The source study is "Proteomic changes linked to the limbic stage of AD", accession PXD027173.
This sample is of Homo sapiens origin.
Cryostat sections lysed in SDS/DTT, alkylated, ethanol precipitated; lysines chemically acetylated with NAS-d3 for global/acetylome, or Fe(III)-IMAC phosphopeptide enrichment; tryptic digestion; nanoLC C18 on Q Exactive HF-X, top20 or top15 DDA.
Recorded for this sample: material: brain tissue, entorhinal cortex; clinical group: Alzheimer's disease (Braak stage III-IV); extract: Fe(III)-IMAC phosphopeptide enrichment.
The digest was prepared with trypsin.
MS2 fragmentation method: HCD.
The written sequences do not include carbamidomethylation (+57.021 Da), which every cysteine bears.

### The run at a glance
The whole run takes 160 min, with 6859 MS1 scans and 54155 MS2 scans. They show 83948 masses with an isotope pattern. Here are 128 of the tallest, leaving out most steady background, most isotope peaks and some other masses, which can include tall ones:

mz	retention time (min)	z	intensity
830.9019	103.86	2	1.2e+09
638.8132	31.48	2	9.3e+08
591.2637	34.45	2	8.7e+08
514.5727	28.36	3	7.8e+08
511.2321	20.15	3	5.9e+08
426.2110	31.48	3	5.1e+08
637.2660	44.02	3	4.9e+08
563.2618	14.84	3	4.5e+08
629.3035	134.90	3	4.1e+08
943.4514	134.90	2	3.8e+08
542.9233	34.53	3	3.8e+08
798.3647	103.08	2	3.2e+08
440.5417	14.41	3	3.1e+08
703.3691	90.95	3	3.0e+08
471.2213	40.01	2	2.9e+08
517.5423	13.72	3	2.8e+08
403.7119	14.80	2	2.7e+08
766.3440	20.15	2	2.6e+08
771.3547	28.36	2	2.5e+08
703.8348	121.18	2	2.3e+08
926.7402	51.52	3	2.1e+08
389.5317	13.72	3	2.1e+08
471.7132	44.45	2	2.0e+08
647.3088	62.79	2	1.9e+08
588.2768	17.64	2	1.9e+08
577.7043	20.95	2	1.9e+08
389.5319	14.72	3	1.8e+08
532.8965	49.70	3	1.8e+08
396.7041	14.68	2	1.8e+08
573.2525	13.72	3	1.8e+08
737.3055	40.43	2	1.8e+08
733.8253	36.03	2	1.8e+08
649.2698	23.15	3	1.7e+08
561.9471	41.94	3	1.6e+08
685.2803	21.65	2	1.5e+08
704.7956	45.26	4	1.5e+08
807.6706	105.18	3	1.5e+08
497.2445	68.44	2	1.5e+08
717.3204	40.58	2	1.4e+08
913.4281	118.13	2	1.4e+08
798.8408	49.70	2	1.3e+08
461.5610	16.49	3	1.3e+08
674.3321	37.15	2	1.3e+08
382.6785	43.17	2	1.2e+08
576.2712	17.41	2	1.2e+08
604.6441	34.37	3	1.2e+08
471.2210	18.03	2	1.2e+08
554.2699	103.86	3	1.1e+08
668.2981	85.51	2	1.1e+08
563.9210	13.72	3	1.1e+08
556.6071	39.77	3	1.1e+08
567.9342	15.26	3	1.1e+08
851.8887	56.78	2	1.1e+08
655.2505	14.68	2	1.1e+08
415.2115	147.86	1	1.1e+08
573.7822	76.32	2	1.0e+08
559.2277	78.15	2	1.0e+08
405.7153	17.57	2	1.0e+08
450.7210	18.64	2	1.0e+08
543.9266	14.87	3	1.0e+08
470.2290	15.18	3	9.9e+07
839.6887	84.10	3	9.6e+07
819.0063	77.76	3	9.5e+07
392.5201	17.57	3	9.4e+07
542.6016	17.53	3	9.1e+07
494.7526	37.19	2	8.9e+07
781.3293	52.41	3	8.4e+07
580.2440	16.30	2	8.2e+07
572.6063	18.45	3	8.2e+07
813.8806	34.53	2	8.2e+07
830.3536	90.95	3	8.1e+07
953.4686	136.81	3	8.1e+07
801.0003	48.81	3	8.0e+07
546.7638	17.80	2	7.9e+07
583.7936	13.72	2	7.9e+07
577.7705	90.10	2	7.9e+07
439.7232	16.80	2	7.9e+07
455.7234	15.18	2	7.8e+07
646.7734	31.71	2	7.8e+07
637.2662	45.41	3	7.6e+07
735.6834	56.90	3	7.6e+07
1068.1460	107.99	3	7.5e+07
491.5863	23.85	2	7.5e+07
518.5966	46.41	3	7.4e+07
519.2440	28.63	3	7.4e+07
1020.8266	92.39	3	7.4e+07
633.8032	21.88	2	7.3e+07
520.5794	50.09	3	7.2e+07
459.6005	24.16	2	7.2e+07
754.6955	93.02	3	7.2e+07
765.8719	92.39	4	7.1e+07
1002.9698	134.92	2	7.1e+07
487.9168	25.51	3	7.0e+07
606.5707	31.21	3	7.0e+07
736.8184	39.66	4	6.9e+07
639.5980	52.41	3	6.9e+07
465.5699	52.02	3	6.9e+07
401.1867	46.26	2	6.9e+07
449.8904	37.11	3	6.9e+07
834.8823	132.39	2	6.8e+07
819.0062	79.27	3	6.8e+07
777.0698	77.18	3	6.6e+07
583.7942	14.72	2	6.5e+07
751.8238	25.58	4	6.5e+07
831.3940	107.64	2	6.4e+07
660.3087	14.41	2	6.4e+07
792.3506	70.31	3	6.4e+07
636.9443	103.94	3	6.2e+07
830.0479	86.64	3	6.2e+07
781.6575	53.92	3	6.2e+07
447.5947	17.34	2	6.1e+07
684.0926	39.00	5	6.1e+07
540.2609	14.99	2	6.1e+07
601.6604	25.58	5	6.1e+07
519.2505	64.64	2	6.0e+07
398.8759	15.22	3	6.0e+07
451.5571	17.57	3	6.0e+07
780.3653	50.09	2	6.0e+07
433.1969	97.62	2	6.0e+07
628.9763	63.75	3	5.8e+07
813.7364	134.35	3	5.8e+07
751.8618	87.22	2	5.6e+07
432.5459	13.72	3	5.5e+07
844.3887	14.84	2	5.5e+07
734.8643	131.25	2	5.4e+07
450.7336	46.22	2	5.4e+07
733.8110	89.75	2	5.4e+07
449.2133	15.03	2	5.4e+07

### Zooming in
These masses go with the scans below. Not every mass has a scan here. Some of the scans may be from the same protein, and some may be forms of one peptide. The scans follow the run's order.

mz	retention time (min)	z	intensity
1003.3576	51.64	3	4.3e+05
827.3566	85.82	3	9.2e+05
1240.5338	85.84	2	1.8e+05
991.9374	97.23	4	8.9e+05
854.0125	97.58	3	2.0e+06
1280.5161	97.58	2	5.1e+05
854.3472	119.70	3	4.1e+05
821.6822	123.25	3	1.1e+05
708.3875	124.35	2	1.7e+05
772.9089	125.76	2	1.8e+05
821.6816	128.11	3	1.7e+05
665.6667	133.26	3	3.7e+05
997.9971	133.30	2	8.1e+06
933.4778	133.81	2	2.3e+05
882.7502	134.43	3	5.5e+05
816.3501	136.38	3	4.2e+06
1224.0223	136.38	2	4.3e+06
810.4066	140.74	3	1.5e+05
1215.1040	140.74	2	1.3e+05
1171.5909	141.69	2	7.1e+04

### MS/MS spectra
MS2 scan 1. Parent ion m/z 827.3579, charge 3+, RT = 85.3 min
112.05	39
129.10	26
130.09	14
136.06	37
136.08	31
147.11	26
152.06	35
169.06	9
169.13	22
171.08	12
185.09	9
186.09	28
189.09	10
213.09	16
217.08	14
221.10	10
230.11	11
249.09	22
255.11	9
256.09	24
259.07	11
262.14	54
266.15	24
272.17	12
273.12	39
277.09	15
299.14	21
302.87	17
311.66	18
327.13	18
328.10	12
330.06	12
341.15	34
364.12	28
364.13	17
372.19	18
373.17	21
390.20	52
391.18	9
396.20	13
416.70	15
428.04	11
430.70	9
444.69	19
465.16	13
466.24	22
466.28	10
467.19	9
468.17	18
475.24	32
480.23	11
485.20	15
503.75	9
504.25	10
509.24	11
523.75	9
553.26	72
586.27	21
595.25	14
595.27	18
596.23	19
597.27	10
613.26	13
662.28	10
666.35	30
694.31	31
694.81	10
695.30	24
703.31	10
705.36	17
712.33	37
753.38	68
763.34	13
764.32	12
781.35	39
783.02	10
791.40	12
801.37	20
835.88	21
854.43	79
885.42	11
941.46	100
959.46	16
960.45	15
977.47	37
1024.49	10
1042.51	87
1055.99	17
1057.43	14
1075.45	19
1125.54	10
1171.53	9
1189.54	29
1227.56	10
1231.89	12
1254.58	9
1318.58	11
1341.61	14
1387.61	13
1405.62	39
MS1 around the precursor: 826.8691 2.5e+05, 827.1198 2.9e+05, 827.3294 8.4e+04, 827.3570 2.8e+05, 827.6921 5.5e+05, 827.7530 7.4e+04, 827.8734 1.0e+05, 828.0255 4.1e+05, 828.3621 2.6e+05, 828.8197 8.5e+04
Candidates, best first: {"QGSPDQVS(ph)PVSEM(ox)TSTSLYQDK": "99%"}
Assigned peaks:
m/z 941.46: y8
m/z 1042.51: y9
m/z 854.43: y7
m/z 553.26: y4
m/z 753.38: y6
m/z 262.14: y2
m/z 390.20: y3
m/z 1405.62: y12
m/z 273.12: b3
m/z 781.35: b8-H3PO4
m/z 712.33: b7
m/z 977.47: b10-H3PO4
m/z 341.15: int. PDQ
m/z 136.08: imm(Y)
m/z 694.31: b7-H2O
m/z 666.35: y5
m/z 1189.54: y10
m/z 364.12: int. SEM(ox)
m/z 186.09: b2
m/z 129.10: y1-H2O
m/z 147.11: y1
m/z 256.09: b3-NH3
m/z 695.30: b7-NH3
m/z 249.09: int. M(ox)T
m/z 586.27: y10-H2O++
m/z 373.17: y3-NH3
m/z 835.88: y15-H3PO4++
m/z 801.37: y14++
m/z 596.23: b6-NH3
m/z 1075.45: b10
m/z 595.27: y10++
m/z 372.19: y3-H2O
m/z 468.17: b5-NH3
m/z 364.13: int. VS(ph)P
m/z 213.09: int. PD
m/z 485.20: b5
m/z 277.09: int. EM(ox)
m/z 1341.61: y12-CH4SO
m/z 595.25: b6-H2O
m/z 130.09: y1-NH3
m/z 1057.43: b10-H2O
m/z 217.08: int. SE
m/z 465.16: int. SEM(ox)T
m/z 1387.61: y12-H2O
m/z 613.26: b6
m/z 171.08: int. TS-H2O
m/z 1318.58: y11
m/z 885.42: y16-H3PO4++
m/z 259.07: int. EM(ox)-H2O
m/z 1024.49: y9-H2O
m/z 189.09: int. TS
m/z 221.10: int. M(ox)T-CO
m/z 703.31: y12++
m/z 1125.54: y10-CH4SO
m/z 185.09: int. SP
m/z 467.19: b5-H2O
m/z 1171.53: y10-H2O
m/z 169.06: b2-NH3
m/z 1254.58: y11-CH4SO
m/z 255.11: b3-H2O

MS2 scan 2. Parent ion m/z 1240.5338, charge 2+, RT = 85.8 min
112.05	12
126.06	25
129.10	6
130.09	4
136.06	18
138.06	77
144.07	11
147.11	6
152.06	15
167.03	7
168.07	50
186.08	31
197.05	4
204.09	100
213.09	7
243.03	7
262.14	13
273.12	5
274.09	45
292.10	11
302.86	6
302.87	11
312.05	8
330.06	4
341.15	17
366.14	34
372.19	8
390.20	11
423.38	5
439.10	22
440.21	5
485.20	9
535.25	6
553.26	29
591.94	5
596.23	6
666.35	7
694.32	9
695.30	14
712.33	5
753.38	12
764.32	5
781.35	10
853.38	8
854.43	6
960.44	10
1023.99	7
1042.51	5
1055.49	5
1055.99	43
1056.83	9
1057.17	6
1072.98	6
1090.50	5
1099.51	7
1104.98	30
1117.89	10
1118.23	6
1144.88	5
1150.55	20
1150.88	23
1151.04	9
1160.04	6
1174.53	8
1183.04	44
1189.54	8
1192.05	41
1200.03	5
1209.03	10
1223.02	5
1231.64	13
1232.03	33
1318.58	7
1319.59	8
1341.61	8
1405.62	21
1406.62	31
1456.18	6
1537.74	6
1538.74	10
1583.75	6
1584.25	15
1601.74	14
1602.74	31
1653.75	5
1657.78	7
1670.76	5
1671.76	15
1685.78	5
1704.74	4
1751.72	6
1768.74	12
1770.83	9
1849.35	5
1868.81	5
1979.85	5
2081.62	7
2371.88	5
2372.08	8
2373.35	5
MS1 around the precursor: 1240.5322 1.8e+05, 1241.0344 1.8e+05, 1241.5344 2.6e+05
The same neutral mass as scan 1, at another charge. The peaks in common include that scan's y4, y5, y6, y7, y9, y10, y11 and y12.
Candidates, best first: {"QGSPDQVS(ph)PVSEM(ox)TSTSLYQDK": "99%"}
Assigned peaks:
m/z 1232.03: precursor-NH3++
m/z 1406.62: y12 isotope
m/z 553.26: y4
m/z 1405.62: y12
m/z 341.15: int. PDQ
m/z 695.30: b7-NH3
m/z 1601.74: y14
m/z 262.14: y2
m/z 753.38: y6
m/z 1768.74: y15
m/z 390.20: y3
m/z 781.35: b8-H3PO4
m/z 1538.74: y14-CH4SO isotope
m/z 694.32: b7-H2O
m/z 485.20: b5
m/z 1341.61: y12-CH4SO
m/z 1189.54: y10
m/z 372.19: y3-H2O
m/z 1319.59: y11 isotope
m/z 666.35: y5
m/z 1318.58: y11
m/z 535.25: y4-H2O
m/z 596.23: b6-NH3
m/z 147.11: y1
m/z 129.10: y1-H2O
m/z 1537.74: y14-CH4SO
m/z 1751.72: y15-NH3
m/z 854.43: y7
m/z 273.12: b3
m/z 1670.76: y15-H3PO4
m/z 1055.49: y19-H3PO4++
m/z 712.33: b7
m/z 440.21: int. PDQV
m/z 1042.51: y9
m/z 130.09: y1-NH3
m/z 1704.74: y15-CH4SO

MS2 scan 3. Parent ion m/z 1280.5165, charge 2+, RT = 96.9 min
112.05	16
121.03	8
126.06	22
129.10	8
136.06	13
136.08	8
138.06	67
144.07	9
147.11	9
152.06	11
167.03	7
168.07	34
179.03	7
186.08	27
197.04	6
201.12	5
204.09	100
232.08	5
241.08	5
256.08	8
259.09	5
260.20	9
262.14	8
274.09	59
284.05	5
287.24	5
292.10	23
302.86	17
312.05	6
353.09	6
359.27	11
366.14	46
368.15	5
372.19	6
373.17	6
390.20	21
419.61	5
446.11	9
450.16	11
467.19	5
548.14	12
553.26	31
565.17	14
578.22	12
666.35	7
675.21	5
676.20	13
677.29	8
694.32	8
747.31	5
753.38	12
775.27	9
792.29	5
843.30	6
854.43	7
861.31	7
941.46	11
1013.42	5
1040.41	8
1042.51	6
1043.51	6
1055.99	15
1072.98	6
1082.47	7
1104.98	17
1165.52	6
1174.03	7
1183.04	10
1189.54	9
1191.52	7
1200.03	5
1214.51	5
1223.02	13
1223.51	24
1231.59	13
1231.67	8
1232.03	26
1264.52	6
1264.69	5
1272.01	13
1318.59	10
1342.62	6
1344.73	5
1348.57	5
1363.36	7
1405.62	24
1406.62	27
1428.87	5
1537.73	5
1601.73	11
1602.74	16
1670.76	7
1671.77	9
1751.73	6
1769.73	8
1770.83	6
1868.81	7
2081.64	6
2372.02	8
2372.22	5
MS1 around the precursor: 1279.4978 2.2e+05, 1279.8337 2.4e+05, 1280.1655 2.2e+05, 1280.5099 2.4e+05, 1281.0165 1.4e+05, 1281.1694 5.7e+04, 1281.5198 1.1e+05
Relative to scan 2, the neutral mass is about 79.97 Da heavier. Recurring here: scan 2's y5, y6, y7, y9, y10, y11, y12 and y14. Moved by the same mass: that scan's b3 to 353.09, b5 to 565.17, b7 to 792.29.
Candidates, best first: {"QGS(ph)PDQVS(ph)PVSEM(ox)TSTSLYQDK": "99%"}
Assigned peaks:
m/z 553.26: y4
m/z 1406.62: y12 isotope
m/z 1405.62: y12
m/z 390.20: y3
m/z 1602.74: y14 isotope
m/z 565.17: b5
m/z 676.20: b6-NH3
m/z 1272.01: precursor-NH3++
m/z 753.38: y6
m/z 548.14: b5-NH3
m/z 941.46: y8
m/z 1601.73: y14
m/z 1318.59: y11
m/z 1671.77: y15-H3PO4 isotope
m/z 147.11: y1
m/z 775.27: b7-NH3
m/z 1189.54: y10
m/z 129.10: y1-H2O
m/z 694.32: b7-H3PO4
m/z 136.08: imm(Y)
m/z 262.14: y2
m/z 666.35: y5
m/z 854.43: y7
m/z 861.31: b8-H3PO4
m/z 1670.76: y15-H3PO4
m/z 1043.51: y9 isotope
m/z 372.19: y3-H2O
m/z 373.17: y3-NH3
m/z 1042.51: y9
m/z 353.09: b3
m/z 792.29: b7
m/z 1537.73: y14-CH4SO
m/z 467.19: b5-H3PO4
m/z 675.21: b6-H2O

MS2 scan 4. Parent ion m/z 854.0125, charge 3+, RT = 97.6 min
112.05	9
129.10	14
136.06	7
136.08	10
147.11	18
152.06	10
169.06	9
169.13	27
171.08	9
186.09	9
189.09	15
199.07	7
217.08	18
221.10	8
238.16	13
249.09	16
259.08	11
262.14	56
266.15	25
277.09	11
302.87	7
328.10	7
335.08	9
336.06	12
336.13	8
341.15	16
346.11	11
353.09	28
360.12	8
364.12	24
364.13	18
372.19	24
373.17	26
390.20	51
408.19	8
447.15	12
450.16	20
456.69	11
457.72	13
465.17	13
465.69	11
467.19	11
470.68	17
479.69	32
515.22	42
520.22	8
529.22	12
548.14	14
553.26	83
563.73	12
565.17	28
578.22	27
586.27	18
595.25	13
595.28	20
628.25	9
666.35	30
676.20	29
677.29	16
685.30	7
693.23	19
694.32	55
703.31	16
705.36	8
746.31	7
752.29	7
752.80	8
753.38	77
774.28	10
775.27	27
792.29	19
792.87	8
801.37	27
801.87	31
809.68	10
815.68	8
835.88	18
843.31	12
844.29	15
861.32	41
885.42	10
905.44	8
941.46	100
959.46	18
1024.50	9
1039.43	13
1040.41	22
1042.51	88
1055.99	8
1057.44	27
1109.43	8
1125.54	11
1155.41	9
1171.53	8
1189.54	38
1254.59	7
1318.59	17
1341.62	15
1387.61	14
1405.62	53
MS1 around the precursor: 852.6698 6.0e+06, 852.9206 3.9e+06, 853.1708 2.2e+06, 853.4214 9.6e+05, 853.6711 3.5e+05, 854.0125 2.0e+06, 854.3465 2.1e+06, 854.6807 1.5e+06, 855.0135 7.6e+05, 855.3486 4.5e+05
Same neutral mass as scan 3, in a different charge state. Recurring here: scan 3's y4, y5, y6, y8, y9, y10, y11 and y12.
Candidates, best first: {"QGS(ph)PDQVS(ph)PVSEM(ox)TSTSLYQDK": "99%"}
Assigned peaks:
m/z 941.46: y8
m/z 1042.51: y9
m/z 553.26: y4
m/z 753.38: y6
m/z 262.14: y2
m/z 694.32: b7-H3PO4
m/z 1405.62: y12
m/z 390.20: y3
m/z 861.32: b8-H3PO4
m/z 1189.54: y10
m/z 801.87: y14++ isotope
m/z 666.35: y5
m/z 676.20: b6-NH3
m/z 353.09: b3
m/z 565.17: b5
m/z 1057.44: b10-H3PO4
m/z 775.27: b7-NH3
m/z 801.37: y14++
m/z 373.17: y3-NH3
m/z 364.12: int. SEM(ox)
m/z 372.19: y3-H2O
m/z 595.28: y10++
m/z 693.23: b6
m/z 792.29: b7
m/z 364.13: int. VS(ph)P
m/z 217.08: int. SE
m/z 147.11: y1
m/z 586.27: y10-H2O++
m/z 835.88: y15-H3PO4++
m/z 1318.59: y11
m/z 703.31: y12++
m/z 341.15: int. PDQ
m/z 249.09: int. M(ox)T
m/z 1341.62: y12-CH4SO
m/z 189.09: int. TS
m/z 548.14: b5-NH3
m/z 129.10: y1-H2O
m/z 1387.61: y12-H2O
m/z 465.17: int. SEM(ox)T
m/z 595.25: b6-H3PO4
m/z 336.06: b3-NH3
m/z 277.09: int. EM(ox)
m/z 1125.54: y10-CH4SO
m/z 346.11: int. SEM(ox)-H2O
m/z 467.19: b5-H3PO4
m/z 259.08: int. EM(ox)-H2O
m/z 885.42: y16-H3PO4++
m/z 774.28: b7-H2O
m/z 136.08: imm(Y)
m/z 1024.50: y9-H2O
m/z 186.09: b2
m/z 335.08: b3-H2O
m/z 1155.41: b10
m/z 171.08: int. TS-H2O
m/z 169.06: b2-NH3
m/z 221.10: int. M(ox)T-CO
m/z 1171.53: y10-H2O
m/z 199.07: int. SE-H2O
m/z 1254.59: y11-CH4SO

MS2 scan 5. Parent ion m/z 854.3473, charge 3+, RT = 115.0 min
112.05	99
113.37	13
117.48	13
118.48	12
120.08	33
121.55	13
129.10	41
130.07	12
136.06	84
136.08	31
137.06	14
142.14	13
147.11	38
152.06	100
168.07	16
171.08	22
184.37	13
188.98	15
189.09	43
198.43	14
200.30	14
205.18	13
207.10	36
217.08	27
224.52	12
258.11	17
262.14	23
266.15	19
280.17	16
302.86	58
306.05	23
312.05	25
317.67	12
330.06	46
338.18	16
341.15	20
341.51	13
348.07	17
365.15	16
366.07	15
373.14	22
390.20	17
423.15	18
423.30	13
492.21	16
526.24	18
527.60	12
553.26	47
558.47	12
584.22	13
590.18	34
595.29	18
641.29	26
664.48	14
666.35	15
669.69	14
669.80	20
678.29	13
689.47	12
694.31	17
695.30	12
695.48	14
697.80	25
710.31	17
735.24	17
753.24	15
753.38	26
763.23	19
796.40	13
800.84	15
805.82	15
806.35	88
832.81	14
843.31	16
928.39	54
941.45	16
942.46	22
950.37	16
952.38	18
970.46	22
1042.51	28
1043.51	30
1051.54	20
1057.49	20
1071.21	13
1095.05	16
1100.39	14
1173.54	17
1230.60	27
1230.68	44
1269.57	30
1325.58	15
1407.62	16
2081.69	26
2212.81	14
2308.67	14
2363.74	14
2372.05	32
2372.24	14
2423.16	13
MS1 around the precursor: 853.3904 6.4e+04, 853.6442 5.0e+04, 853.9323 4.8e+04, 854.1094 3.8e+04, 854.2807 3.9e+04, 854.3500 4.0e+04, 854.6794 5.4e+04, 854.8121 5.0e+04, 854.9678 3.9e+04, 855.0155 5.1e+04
Candidates, best first: {"QGS(ph)PDQVS(ph)PVSEM(ox)TSTSLYQDK as its M+1 isotope": "60%", "QGSPDQVS(ph)PVS(ph)EM(ox)TSTSLYQDK as its M+1 isotope": "15%", "QGS(ph)PDQVSPVS(ph)EM(ox)TSTSLYQDK as its M+1 isotope": "5%"}
Assigned peaks under the best match:
m/z 553.26: y4
m/z 129.10: y1-H2O
m/z 147.11: y1
m/z 136.08: imm(Y)
m/z 1043.51: y9 isotope
m/z 1042.51: y9
m/z 753.38: y6
m/z 262.14: y2
m/z 942.46: y8 isotope
m/z 694.31: b7-H3PO4
m/z 390.20: y3
m/z 941.45: y8
m/z 666.35: y5

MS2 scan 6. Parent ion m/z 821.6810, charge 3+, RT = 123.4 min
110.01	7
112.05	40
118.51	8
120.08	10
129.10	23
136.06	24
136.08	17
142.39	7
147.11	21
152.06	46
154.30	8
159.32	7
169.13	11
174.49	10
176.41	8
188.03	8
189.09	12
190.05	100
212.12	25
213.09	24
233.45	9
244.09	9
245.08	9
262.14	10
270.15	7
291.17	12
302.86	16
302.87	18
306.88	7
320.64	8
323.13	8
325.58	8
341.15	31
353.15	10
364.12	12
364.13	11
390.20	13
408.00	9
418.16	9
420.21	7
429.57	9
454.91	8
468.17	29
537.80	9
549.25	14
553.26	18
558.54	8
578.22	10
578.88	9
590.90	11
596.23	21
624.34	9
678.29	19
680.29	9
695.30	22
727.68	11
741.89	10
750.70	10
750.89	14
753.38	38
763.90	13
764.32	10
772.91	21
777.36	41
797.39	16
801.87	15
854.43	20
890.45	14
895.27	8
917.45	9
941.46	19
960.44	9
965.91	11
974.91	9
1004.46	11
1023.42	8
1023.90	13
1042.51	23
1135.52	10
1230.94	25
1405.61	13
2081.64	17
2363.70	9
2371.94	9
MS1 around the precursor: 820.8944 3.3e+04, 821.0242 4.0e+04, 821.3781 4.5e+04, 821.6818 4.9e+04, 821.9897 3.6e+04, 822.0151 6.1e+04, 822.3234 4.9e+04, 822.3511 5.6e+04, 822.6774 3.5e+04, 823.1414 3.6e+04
Against scan 1, this peptide measures about 17.03 Da lighter. The peaks in common include that scan's y2, y3, y4, y6, y7, y8, y9 and y12. Moved by the same mass: scan 1's b5 to 468.17, b6 to 596.23, b7 to 695.30.
Candidates, best first: {"(pyro)-QGSPDQVS(ph)PVSEM(ox)TSTSLYQDK": "98%"}
Assigned peaks:
m/z 753.38: y6
m/z 341.15: int. PDQ
m/z 468.17: b5
m/z 1042.51: y9
m/z 129.10: y1-H2O
m/z 695.30: b7
m/z 147.11: y1
m/z 596.23: b6
m/z 854.43: y7
m/z 941.46: y8
m/z 553.26: y4
m/z 136.08: imm(Y)
m/z 390.20: y3
m/z 1405.61: y12
m/z 364.12: int. SEM(ox)
m/z 364.13: int. VS(ph)P
m/z 578.22: b6-H2O
m/z 262.14: y2
m/z 764.32: b8-H3PO4
m/z 353.15: b4
m/z 960.44: b10-H3PO4

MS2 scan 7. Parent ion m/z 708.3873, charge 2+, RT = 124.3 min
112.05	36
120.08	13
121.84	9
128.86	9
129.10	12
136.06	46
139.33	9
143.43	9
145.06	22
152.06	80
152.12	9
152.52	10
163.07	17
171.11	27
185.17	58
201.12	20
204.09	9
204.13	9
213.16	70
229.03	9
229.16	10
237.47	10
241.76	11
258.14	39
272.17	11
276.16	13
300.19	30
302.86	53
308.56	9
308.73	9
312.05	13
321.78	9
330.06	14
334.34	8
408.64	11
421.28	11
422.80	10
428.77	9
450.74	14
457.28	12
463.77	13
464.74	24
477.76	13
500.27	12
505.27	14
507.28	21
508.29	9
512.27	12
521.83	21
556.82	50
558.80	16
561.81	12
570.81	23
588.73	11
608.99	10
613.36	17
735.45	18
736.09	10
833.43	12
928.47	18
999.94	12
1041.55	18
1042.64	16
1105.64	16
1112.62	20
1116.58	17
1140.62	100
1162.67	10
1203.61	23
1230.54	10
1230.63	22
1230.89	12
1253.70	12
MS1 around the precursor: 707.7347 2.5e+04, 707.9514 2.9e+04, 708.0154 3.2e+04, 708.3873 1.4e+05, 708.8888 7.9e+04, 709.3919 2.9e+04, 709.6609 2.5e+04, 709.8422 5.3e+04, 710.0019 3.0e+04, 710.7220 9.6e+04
Candidates, best first: {"VLSPLRS(ph)PPLIGS": "75%"}
Assigned peaks:
m/z 1140.62: b10
m/z 213.16: b2
m/z 185.17: a2
m/z 258.14: y3-H2O
m/z 300.19: b3
m/z 1203.61: y11
m/z 570.81: b10++
m/z 145.06: y2-H2O
m/z 521.83: b10-H3PO4++
m/z 1112.62: a10
m/z 735.45: b7-H3PO4
m/z 1116.58: y10
m/z 163.07: y2
m/z 1105.64: y11-H3PO4
m/z 1042.64: b10-H3PO4
m/z 558.80: y10++
m/z 505.27: b9-H2O++
m/z 276.16: y3
m/z 833.43: b7
m/z 561.81: b10-H2O++
m/z 1253.70: b11
m/z 421.28: int. PPLI

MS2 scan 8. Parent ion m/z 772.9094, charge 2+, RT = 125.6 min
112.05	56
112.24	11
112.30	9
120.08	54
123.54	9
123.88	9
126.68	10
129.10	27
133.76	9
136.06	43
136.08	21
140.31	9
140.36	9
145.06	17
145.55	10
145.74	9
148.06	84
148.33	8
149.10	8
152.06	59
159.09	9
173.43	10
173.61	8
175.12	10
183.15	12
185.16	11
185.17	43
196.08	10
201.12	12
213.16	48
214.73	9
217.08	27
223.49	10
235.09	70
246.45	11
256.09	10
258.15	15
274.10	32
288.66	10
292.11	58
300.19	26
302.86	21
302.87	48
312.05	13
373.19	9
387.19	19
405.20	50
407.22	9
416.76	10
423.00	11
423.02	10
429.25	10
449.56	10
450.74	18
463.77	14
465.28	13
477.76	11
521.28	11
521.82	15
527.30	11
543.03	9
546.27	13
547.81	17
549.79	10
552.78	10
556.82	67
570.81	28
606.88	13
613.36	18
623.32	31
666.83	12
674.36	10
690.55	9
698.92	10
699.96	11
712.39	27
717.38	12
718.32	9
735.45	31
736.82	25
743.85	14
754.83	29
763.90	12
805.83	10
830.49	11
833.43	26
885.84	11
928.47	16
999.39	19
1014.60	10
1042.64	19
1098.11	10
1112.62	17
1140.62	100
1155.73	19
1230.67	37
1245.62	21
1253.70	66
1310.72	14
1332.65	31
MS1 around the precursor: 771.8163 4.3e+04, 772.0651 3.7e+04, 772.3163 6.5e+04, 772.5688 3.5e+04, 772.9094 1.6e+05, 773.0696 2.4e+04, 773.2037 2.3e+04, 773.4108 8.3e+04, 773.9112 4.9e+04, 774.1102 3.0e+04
Candidates, best first: {"VLSPLRS(ph)PPLIGSE": "99%"}
Assigned peaks:
m/z 1140.62: b10
m/z 148.06: y1
m/z 235.09: y2
m/z 1253.70: b11
m/z 292.11: y3
m/z 405.20: y4
m/z 213.16: b2
m/z 185.17: a2
m/z 274.10: y3-H2O
m/z 1332.65: y12
m/z 623.32: y11++
m/z 735.45: b7-H3PO4
m/z 570.81: b10++
m/z 712.39: y7
m/z 217.08: y2-H2O
m/z 833.43: b7
m/z 300.19: b3
m/z 1245.62: y11
m/z 1042.64: b10-H3PO4
m/z 387.19: y4-H2O
m/z 1155.73: b11-H3PO4
m/z 1112.62: a10
m/z 145.06: int. GS
m/z 521.82: b10-H3PO4++
m/z 258.15: int. IGS
m/z 1310.72: b12
m/z 465.28: b9-H3PO4++
m/z 606.88: b12-H3PO4++
m/z 763.90: precursor-H2O++
m/z 666.83: y12++
m/z 201.12: int. LS
m/z 416.76: b8-H3PO4++

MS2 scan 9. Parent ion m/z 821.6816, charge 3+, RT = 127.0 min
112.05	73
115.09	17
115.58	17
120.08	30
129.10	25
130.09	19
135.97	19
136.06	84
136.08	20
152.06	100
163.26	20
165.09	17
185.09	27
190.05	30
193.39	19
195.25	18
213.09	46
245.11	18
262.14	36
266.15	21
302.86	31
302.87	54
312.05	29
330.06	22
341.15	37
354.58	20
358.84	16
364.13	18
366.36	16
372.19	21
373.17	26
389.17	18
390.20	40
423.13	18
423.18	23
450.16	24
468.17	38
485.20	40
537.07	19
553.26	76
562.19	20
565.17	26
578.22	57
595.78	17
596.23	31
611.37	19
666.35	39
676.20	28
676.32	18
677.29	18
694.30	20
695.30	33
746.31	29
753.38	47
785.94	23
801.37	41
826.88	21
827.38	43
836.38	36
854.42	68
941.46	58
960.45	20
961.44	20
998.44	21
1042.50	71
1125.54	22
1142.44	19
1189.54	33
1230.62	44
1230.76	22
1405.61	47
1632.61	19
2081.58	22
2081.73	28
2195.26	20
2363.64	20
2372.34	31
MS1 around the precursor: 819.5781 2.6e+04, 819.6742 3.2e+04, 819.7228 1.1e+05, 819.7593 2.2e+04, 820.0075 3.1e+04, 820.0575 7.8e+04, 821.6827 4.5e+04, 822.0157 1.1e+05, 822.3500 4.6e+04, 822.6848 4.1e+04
Same precursor as scan 6, but 4 min later. Shared peaks include that scan's y2, y3, y4, y6, y7, y8, y9 and y12.
Candidates, best first: {"(pyro)-QGSPDQVS(ph)PVSEM(ox)TSTSLYQDK": "98%"}
Assigned peaks:
m/z 553.26: y4
m/z 1042.50: y9
m/z 854.42: y7
m/z 941.46: y8
m/z 578.22: b6-H2O
m/z 753.38: y6
m/z 1405.61: y12
m/z 801.37: y14++
m/z 390.20: y3
m/z 666.35: y5
m/z 468.17: b5
m/z 341.15: int. PDQ
m/z 262.14: y2
m/z 695.30: b7
m/z 1189.54: y10
m/z 596.23: b6
m/z 373.17: y3-NH3
m/z 129.10: y1-H2O
m/z 450.16: b5-H2O
m/z 1125.54: y10-CH4SO
m/z 372.19: y3-H2O
m/z 998.44: y17++
m/z 961.44: b10-H3PO4 isotope
m/z 136.08: imm(Y)
m/z 960.45: b10-H3PO4
m/z 694.30: y12-H2O++
m/z 130.09: y1-NH3
m/z 364.13: int. VS(ph)P
m/z 677.29: b7-H2O
m/z 245.11: y2-NH3

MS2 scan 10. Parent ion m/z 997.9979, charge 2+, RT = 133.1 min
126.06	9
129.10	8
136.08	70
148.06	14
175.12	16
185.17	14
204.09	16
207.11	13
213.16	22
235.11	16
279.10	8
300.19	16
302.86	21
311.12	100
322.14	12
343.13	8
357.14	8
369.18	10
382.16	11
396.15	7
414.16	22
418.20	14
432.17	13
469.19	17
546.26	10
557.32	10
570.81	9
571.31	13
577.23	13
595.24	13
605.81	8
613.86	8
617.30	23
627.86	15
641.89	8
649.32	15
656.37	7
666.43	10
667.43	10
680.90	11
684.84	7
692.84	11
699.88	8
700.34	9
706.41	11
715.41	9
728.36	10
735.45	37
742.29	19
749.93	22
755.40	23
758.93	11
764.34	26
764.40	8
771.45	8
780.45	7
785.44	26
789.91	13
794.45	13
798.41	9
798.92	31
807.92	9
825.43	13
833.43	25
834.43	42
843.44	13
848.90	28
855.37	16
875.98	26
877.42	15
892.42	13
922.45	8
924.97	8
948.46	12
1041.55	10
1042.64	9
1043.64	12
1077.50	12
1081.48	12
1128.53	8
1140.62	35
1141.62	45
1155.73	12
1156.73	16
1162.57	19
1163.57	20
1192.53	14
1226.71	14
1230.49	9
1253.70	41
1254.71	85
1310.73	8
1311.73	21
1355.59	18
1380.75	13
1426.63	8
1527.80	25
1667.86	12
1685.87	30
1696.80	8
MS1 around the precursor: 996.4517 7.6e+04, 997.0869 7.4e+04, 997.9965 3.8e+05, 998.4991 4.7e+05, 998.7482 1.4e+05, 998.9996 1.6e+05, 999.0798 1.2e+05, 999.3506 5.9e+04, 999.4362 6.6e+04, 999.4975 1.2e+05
Compared with scan 8, this peptide measures about 450.18 Da heavier. Recurring here: scan 8's b2, b3, b7, b10, b10++, b11, b12 and y1. Moved by the same mass: scan 8's y3 to 742.29 (y7 here), y4 to 855.37 (y8 here), y7 to 1162.57 (y11 here).
Candidates, best first: {"VLSPLRS(ph)PPLIGSESAYE": "98%"}
Assigned peaks:
m/z 311.12: y2
m/z 136.08: imm(Y)
m/z 1141.62: b10 isotope
m/z 1253.70: b11
m/z 735.45: b7-H3PO4
m/z 1140.62: b10
m/z 833.43: b7
m/z 213.16: b2
m/z 1163.57: y11 isotope
m/z 742.29: y7
m/z 1162.57: y11
m/z 469.19: y4
m/z 855.37: y8
m/z 300.19: b3
m/z 1156.73: b11-H3PO4 isotope
m/z 185.17: a2
m/z 148.06: y1
m/z 571.31: b10++ isotope
m/z 322.14: int. SAY
m/z 1155.73: b11-H3PO4
m/z 1667.86: b16-NH3
m/z 948.46: y17++
m/z 382.16: y3
m/z 666.43: b6
m/z 570.81: b10++
m/z 1042.64: b10-H3PO4
m/z 798.41: b15-H2O++
m/z 1310.73: b12

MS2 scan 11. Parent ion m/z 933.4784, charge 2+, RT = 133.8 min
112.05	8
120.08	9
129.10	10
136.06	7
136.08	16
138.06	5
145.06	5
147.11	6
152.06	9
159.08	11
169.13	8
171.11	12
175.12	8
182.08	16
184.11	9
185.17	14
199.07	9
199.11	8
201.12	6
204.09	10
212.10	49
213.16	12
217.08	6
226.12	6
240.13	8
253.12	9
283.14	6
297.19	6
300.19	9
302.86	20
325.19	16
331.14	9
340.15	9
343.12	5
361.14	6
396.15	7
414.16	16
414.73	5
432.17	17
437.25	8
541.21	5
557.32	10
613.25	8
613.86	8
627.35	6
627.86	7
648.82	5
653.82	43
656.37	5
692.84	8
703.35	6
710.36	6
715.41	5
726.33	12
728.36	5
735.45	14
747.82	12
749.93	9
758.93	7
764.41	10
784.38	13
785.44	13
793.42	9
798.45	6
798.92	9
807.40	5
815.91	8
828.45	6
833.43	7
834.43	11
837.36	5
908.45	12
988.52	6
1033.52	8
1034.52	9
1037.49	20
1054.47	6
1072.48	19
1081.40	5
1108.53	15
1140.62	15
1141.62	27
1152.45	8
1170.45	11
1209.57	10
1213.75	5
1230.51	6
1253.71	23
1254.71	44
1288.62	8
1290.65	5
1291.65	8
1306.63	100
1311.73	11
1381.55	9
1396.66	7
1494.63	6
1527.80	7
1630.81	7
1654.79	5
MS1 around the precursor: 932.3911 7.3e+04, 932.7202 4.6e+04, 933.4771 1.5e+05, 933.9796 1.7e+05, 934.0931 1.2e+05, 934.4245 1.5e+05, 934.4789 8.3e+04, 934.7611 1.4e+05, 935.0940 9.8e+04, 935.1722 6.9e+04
Relative to scan 10, this peptide measures about 129.04 Da lighter. Shared peaks include scan 10's b2, b3, b7, b10 and b11. Moved by the same mass: scan 10's y2 to 182.08 (y1 here), y3 to 253.12 (y2 here), y4 to 340.15 (y3 here), y7 to 613.25 (y6 here), y8 to 726.33 (y7 here).
Candidates, best first: {"VLSPLRS(ph)PPLIGSESAY": "80%", "VLS(ph)PLRSPPLIGSESAY": "15%"}
Assigned peaks under the best match:
m/z 1253.71: b11
m/z 136.08: imm(Y)
m/z 182.08: y1
m/z 1140.62: b10
m/z 735.45: b7-H3PO4
m/z 185.17: a2
m/z 213.16: b2
m/z 726.33: y7
m/z 834.43: b16-NH3++
m/z 340.15: y3
m/z 300.19: b3
m/z 1034.52: y10 isotope
m/z 253.12: y2
m/z 1033.52: y10
m/z 613.25: y6
m/z 833.43: b7
m/z 627.86: b11++ isotope
m/z 627.35: b11++

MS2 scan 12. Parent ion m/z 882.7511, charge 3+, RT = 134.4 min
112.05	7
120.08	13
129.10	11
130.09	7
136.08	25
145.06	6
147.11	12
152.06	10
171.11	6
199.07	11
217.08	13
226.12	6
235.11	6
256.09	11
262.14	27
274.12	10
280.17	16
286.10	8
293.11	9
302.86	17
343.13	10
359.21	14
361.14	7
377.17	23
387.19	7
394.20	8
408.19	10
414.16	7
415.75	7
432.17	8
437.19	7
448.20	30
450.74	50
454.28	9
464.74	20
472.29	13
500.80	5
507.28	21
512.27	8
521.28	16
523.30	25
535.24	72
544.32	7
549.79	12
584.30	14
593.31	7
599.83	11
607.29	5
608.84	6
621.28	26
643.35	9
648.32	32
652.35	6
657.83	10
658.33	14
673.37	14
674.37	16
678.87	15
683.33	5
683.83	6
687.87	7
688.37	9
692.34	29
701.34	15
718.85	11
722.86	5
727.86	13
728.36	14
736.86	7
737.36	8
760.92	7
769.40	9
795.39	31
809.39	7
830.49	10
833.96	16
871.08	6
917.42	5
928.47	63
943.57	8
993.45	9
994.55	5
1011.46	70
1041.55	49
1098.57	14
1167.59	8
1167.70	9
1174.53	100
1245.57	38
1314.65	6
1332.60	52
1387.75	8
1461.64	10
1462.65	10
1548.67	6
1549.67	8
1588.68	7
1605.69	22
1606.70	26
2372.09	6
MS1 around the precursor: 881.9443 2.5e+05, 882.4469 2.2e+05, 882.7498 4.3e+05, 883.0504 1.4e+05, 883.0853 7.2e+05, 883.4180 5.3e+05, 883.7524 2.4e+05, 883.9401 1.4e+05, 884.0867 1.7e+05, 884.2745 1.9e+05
Candidates, best first: {"SPLRS(ph)PPLIGSESAYESFLSADDK": "90%", "S(ph)PLRSPPLIGSESAYESFLSADDK": "5%"}
Assigned peaks under the best match:
m/z 1174.53: y10
m/z 535.24: y5
m/z 1011.46: y9
m/z 928.47: b8
m/z 1332.60: y12
m/z 1041.55: b9
m/z 1245.57: y11
m/z 648.32: y6
m/z 795.39: y7
m/z 448.20: y4
m/z 692.34: b13-H2O++
m/z 262.14: y2
m/z 1606.70: y15 isotope
m/z 621.28: b5
m/z 136.08: imm(Y)
m/z 523.30: b5-H3PO4
m/z 377.17: y3
m/z 1605.69: y15
m/z 464.74: b8++
m/z 280.17: b3-H2O
m/z 521.28: b9++
m/z 701.34: b13++
m/z 1098.57: b10
m/z 728.36: b14-H2O++ isotope
m/z 658.33: b12++ isotope
m/z 359.21: b7-H3PO4++
m/z 584.30: b11-H2O++
m/z 120.08: imm(F)
m/z 217.08: int. SE
m/z 472.29: b9-H3PO4++
m/z 727.86: b14-H2O++
m/z 147.11: y1
m/z 549.79: b10++
m/z 199.07: int. SE-H2O
m/z 129.10: y1-H2O
m/z 1462.65: y13 isotope
m/z 830.49: b8-H3PO4
m/z 657.83: b12++
m/z 408.19: b7++
m/z 1461.64: y13
m/z 454.28: b4
m/z 688.37: b14-H3PO4++ isotope
m/z 769.40: b15-H3PO4++
m/z 293.11: int. YE
m/z 993.45: y9-H2O
m/z 943.57: b9-H3PO4
m/z 512.27: b9-H2O++
m/z 1549.67: y14 isotope
m/z 1167.59: b11-H2O
m/z 737.36: b14++ isotope
m/z 130.09: y1-NH3
m/z 387.19: int. IGSE
m/z 544.32: b11-H3PO4++
m/z 415.75: b8-H3PO4++
m/z 593.31: b11++
m/z 736.86: b14++
m/z 809.39: b15-H2O++
m/z 687.87: b14-H3PO4++
m/z 361.14: int. GSES
m/z 652.35: b13-H3PO4++
m/z 235.11: int. AY
m/z 145.06: int. GS
m/z 171.11: int. IG
m/z 1548.67: y14
m/z 608.84: b12-H3PO4++
m/z 1314.65: b12
m/z 500.80: b10-H3PO4++
m/z 917.42: b17-H2O++

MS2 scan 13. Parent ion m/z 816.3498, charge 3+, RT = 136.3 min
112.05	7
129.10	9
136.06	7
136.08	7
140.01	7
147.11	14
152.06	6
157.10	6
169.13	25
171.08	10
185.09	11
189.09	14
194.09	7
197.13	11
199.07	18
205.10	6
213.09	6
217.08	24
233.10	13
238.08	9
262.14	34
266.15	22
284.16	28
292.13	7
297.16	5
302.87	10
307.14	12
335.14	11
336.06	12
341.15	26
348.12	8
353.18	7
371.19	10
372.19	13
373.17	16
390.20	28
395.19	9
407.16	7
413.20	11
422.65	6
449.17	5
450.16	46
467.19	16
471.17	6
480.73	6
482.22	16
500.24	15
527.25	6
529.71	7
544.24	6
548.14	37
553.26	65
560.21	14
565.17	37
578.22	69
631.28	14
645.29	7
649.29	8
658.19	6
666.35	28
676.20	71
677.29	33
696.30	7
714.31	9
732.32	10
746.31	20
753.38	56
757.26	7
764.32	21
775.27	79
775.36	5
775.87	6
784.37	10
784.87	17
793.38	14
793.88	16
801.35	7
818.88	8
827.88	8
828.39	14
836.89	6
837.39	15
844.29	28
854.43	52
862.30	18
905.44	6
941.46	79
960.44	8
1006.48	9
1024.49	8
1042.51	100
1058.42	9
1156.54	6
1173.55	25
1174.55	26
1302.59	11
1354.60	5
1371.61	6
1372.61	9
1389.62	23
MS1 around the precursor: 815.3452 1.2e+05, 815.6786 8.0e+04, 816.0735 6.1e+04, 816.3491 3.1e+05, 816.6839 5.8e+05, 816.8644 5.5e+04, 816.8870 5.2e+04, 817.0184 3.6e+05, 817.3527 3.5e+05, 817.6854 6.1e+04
Relative to scan 6, the neutral mass is about 15.99 Da lighter. The peaks in common include that scan's y1, y2, y3, y4, y6, y7, y8 and y9. Moved by the same mass: that scan's y12 to 1389.62.
Candidates, best first: {"(pyro)-QGS(ph)PDQVSPVSEMTSTSLYQDK": "99%"}
Assigned peaks:
m/z 1042.51: y9
m/z 775.27: b7
m/z 941.46: y8
m/z 676.20: b6
m/z 578.22: b6-H3PO4
m/z 553.26: y4
m/z 753.38: y6
m/z 854.43: y7
m/z 450.16: b5-H3PO4
m/z 548.14: b5
m/z 262.14: y2
m/z 677.29: b7-H3PO4
m/z 666.35: y5
m/z 390.20: y3
m/z 284.16: int. VSP
m/z 844.29: b8-H2O
m/z 341.15: int. PDQ
m/z 1174.55: y10 isotope
m/z 1173.55: y10
m/z 169.13: int. PV-CO
m/z 217.08: int. SE
m/z 1389.62: y12
m/z 266.15: int. VSP-H2O
m/z 764.32: b8-H3PO4
m/z 862.30: b8
m/z 199.07: int. SE-H2O
m/z 784.87: y14-H2O++ isotope
m/z 373.17: y3-NH3
m/z 793.88: y14++ isotope
m/z 837.39: y7-NH3
m/z 147.11: y1
m/z 793.38: y14++
m/z 828.39: y15-H2O++ isotope
m/z 189.09: int. TS
m/z 372.19: y3-H2O
m/z 233.10: int. MT
m/z 336.06: b3
m/z 335.14: b4-H3PO4
m/z 185.09: int. SP
m/z 197.13: int. PV
m/z 1302.59: y11
m/z 413.20: int. PVSE
m/z 784.37: y14-H2O++
m/z 371.19: int. SPVS
m/z 171.08: int. TS-H2O
m/z 129.10: y1-H2O
m/z 238.08: b3-H3PO4
m/z 1372.61: y12-H2O isotope
m/z 1058.42: b10
m/z 960.44: b10-H3PO4
m/z 827.88: y15-H2O++
m/z 1024.49: y9-H2O
m/z 348.12: int. SEM
m/z 407.16: int. YQD
m/z 645.29: int. PVSEMT
m/z 292.13: int. YQ
m/z 757.26: b7-H2O
m/z 136.08: imm(Y)
m/z 1371.61: y12-H2O
m/z 213.09: int. PD
m/z 836.89: y15++
m/z 527.25: int. PDQVS
m/z 157.10: int. SP-CO
m/z 205.10: int. MT-CO
m/z 544.24: int. PVSEM
m/z 658.19: b6-H2O
m/z 449.17: int. SEMT

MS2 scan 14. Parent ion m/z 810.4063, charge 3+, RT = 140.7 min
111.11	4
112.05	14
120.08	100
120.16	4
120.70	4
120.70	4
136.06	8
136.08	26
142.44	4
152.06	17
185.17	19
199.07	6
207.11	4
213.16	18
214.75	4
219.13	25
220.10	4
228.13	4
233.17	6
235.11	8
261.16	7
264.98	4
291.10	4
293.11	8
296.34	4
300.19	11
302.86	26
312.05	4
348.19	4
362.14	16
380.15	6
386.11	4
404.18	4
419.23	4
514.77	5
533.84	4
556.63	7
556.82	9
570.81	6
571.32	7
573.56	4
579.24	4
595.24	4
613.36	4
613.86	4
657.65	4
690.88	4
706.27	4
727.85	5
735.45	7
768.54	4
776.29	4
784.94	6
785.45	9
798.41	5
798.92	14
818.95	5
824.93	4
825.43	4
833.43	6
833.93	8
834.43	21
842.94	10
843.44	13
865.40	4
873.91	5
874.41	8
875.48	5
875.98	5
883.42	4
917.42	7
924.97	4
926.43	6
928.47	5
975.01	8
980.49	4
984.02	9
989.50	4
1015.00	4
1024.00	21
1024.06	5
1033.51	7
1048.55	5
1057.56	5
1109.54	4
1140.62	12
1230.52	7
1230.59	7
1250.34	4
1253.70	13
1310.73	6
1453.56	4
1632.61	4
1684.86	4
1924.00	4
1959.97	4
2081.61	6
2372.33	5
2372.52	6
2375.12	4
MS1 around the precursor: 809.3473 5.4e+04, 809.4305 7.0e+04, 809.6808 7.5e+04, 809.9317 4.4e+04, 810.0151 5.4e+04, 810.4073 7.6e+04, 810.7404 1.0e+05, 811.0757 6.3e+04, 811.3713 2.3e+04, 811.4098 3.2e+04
Against scan 10, this peptide measures about 434.22 Da heavier. Recurring here: scan 10's b2, b3, b7, b10, b10++, b11 and b12.
Candidates, best first: {"VLSPLRS(ph)PPLIGSESAYESFLS": "85%", "VLS(ph)PLRSPPLIGSESAYESFLS": "5%"}
Assigned peaks under the best match:
m/z 120.08: imm(F)
m/z 136.08: imm(Y)
m/z 219.13: y2
m/z 1024.00: b19-NH3++
m/z 834.43: b16-NH3++
m/z 185.17: a2
m/z 213.16: b2
m/z 362.14: int. YES-H2O
m/z 843.44: b16++ isotope
m/z 1253.70: b11
m/z 1140.62: b10
m/z 300.19: b3
m/z 842.94: b16++
m/z 833.93: b16-H2O++
m/z 293.11: int. YE
m/z 235.11: int. AY
m/z 261.16: int. FL
m/z 571.32: b10++ isotope
m/z 735.45: b7-H3PO4
m/z 233.17: int. FL-CO
m/z 570.81: b10++
m/z 1310.73: b12
m/z 380.15: int. YES
m/z 833.43: b7
m/z 875.98: b17-H3PO4++ isotope
m/z 798.41: b15-H2O++
m/z 875.48: b17-H3PO4++
m/z 980.49: b18-NH3++
m/z 207.11: int. AY-CO
m/z 1684.86: b16
m/z 348.19: y3-H2O

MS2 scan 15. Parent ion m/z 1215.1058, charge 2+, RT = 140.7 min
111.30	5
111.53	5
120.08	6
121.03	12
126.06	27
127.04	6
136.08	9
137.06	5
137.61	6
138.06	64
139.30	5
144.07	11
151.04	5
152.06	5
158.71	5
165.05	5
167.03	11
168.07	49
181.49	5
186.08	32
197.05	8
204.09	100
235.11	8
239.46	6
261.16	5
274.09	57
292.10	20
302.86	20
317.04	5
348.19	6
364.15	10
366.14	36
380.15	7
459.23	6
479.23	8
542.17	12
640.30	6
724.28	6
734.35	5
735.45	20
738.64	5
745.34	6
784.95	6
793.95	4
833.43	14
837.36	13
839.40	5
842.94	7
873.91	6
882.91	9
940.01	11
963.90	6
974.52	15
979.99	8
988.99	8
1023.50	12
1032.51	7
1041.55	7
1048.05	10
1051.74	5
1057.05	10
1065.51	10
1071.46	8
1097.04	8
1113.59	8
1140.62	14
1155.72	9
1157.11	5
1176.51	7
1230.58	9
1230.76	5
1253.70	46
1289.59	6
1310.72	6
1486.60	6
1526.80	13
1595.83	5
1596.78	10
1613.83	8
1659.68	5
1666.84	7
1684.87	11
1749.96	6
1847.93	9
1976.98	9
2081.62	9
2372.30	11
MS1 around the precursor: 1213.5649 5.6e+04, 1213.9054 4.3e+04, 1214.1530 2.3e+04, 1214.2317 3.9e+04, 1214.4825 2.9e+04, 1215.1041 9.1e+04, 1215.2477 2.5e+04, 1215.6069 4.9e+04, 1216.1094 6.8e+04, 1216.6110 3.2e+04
Same neutral mass as scan 14, in a different charge state and at about the same time. Recurring here: that scan's b7, b10, b11, b12, b16 and b16++.
Candidates, best first: {"VLSPLRS(ph)PPLIGSESAYESFLS": "70%", "VLS(ph)PLRSPPLIGSESAYESFLS": "30%"}
Assigned peaks under the best match:
m/z 1253.70: b11
m/z 735.45: b7-H3PO4
m/z 833.43: b7
m/z 1140.62: b10
m/z 1526.80: b14
m/z 1023.50: b19-H2O++
m/z 1684.87: b16
m/z 940.01: b18-H3PO4++
m/z 1596.78: y15
m/z 1057.05: b20-H3PO4++
m/z 1065.51: y19++
m/z 364.15: int. AYE
m/z 136.08: imm(Y)
m/z 1155.72: b11-H3PO4
m/z 1847.93: b17
m/z 1976.98: b18
m/z 979.99: b18-H2O++
m/z 1113.59: b21-H3PO4++
m/z 988.99: b18++
m/z 1097.04: b20-H2O++
m/z 1613.83: b15
m/z 1666.84: b16-H2O
m/z 842.94: b16++
m/z 380.15: int. YES
m/z 1032.51: b19++
m/z 1176.51: y11
m/z 1749.96: b17-H3PO4
m/z 1310.72: b12
m/z 120.08: imm(F)
m/z 745.34: y6
m/z 348.19: y3-H2O
m/z 1289.59: y12
m/z 1595.83: b15-H2O
m/z 793.95: b16-H3PO4++

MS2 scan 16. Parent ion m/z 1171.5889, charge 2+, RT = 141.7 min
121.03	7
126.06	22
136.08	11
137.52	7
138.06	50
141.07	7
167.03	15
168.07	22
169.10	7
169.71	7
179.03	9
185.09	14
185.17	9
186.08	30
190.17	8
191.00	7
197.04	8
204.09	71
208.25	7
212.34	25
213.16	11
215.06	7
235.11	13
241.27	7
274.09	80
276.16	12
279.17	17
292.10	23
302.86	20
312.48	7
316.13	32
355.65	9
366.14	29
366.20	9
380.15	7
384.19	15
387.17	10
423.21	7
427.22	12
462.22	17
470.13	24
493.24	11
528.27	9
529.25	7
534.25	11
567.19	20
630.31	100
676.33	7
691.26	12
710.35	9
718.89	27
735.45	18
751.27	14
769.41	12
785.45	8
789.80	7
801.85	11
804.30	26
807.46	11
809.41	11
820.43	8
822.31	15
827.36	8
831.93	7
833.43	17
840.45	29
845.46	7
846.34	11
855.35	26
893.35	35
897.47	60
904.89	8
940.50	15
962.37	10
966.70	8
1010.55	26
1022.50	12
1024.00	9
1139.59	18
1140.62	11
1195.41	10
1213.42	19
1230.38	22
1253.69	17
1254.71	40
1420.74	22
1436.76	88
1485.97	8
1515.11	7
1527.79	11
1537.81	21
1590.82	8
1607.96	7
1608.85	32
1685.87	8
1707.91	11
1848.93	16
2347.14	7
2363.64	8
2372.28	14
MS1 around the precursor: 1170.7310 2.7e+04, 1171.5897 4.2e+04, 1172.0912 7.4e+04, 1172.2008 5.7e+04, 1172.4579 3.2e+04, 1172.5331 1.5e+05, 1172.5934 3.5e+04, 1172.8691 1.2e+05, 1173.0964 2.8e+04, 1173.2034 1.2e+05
Against scan 14, the neutral mass is about 87.03 Da lighter. Shared peaks include scan 14's b2, b7, b10 and b11.
Candidates, best first: {"VLS(ph)PLRSPPLIGSESAYESFL": "60%", "VLSPLRS(ph)PPLIGSESAYESFL": "25%"}
Assigned peaks under the best match:
m/z 735.45: b7-H3PO4
m/z 279.17: y2
m/z 1253.69: b11
m/z 833.43: b7
m/z 1848.93: y17-NH3
m/z 213.16: b2
m/z 136.08: imm(Y)
m/z 1140.62: b10
m/z 185.17: a2
m/z 1024.00: b19-NH3++
m/z 366.20: y3

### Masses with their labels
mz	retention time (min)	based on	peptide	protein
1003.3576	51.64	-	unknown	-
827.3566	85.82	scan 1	QGSPDQVS(ph)PVSEM(ox)TSTSLYQDK	MAP1B
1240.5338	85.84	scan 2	QGSPDQVS(ph)PVSEM(ox)TSTSLYQDK	MAP1B
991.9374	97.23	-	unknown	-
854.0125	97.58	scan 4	QGS(ph)PDQVS(ph)PVSEM(ox)TSTSLYQDK	MAP1B
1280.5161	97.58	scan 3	QGS(ph)PDQVS(ph)PVSEM(ox)TSTSLYQDK	MAP1B
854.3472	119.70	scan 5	QGS(ph)PDQVS(ph)PVSEM(ox)TSTSLYQDK as its M+1 isotope (site uncertain)	MAP1B
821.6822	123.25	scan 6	(pyro)-QGSPDQVS(ph)PVSEM(ox)TSTSLYQDK	MAP1B
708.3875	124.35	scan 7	VLSPLRS(ph)PPLIGS (uncertain)	MAP1B, if the peptide is right
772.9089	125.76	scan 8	VLSPLRS(ph)PPLIGSE	MAP1B
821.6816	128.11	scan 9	(pyro)-QGSPDQVS(ph)PVSEM(ox)TSTSLYQDK	MAP1B
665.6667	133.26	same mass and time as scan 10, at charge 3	VLSPLRS(ph)PPLIGSESAYE	MAP1B
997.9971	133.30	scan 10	VLSPLRS(ph)PPLIGSESAYE	MAP1B
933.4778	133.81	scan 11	VLSPLRS(ph)PPLIGSESAY (site uncertain)	MAP1B
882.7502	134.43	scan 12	SPLRS(ph)PPLIGSESAYESFLSADDK (site uncertain)	MAP1B
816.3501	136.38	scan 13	(pyro)-QGS(ph)PDQVSPVSEMTSTSLYQDK	MAP1B
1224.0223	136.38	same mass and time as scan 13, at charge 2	(pyro)-QGS(ph)PDQVSPVSEMTSTSLYQDK	MAP1B
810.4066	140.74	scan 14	VLSPLRS(ph)PPLIGSESAYESFLS (site uncertain)	MAP1B
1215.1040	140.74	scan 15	VLSPLRS(ph)PPLIGSESAYESFLS (site uncertain)	MAP1B
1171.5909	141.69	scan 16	VLS(ph)PLRSPPLIGSESAYESFL (site uncertain)	MAP1B

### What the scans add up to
- Scans 1, 2, 3, 4, 5, 6, 8, 9, 10, 11, 12, 13, 14, 15 and 16: 7 peptides of Microtubule-associated protein 1B (MAP1B, P46821). These scans cover residues 1394-1419 and 1436-1457 of its 2468 residues. Scan 7 may belong here too.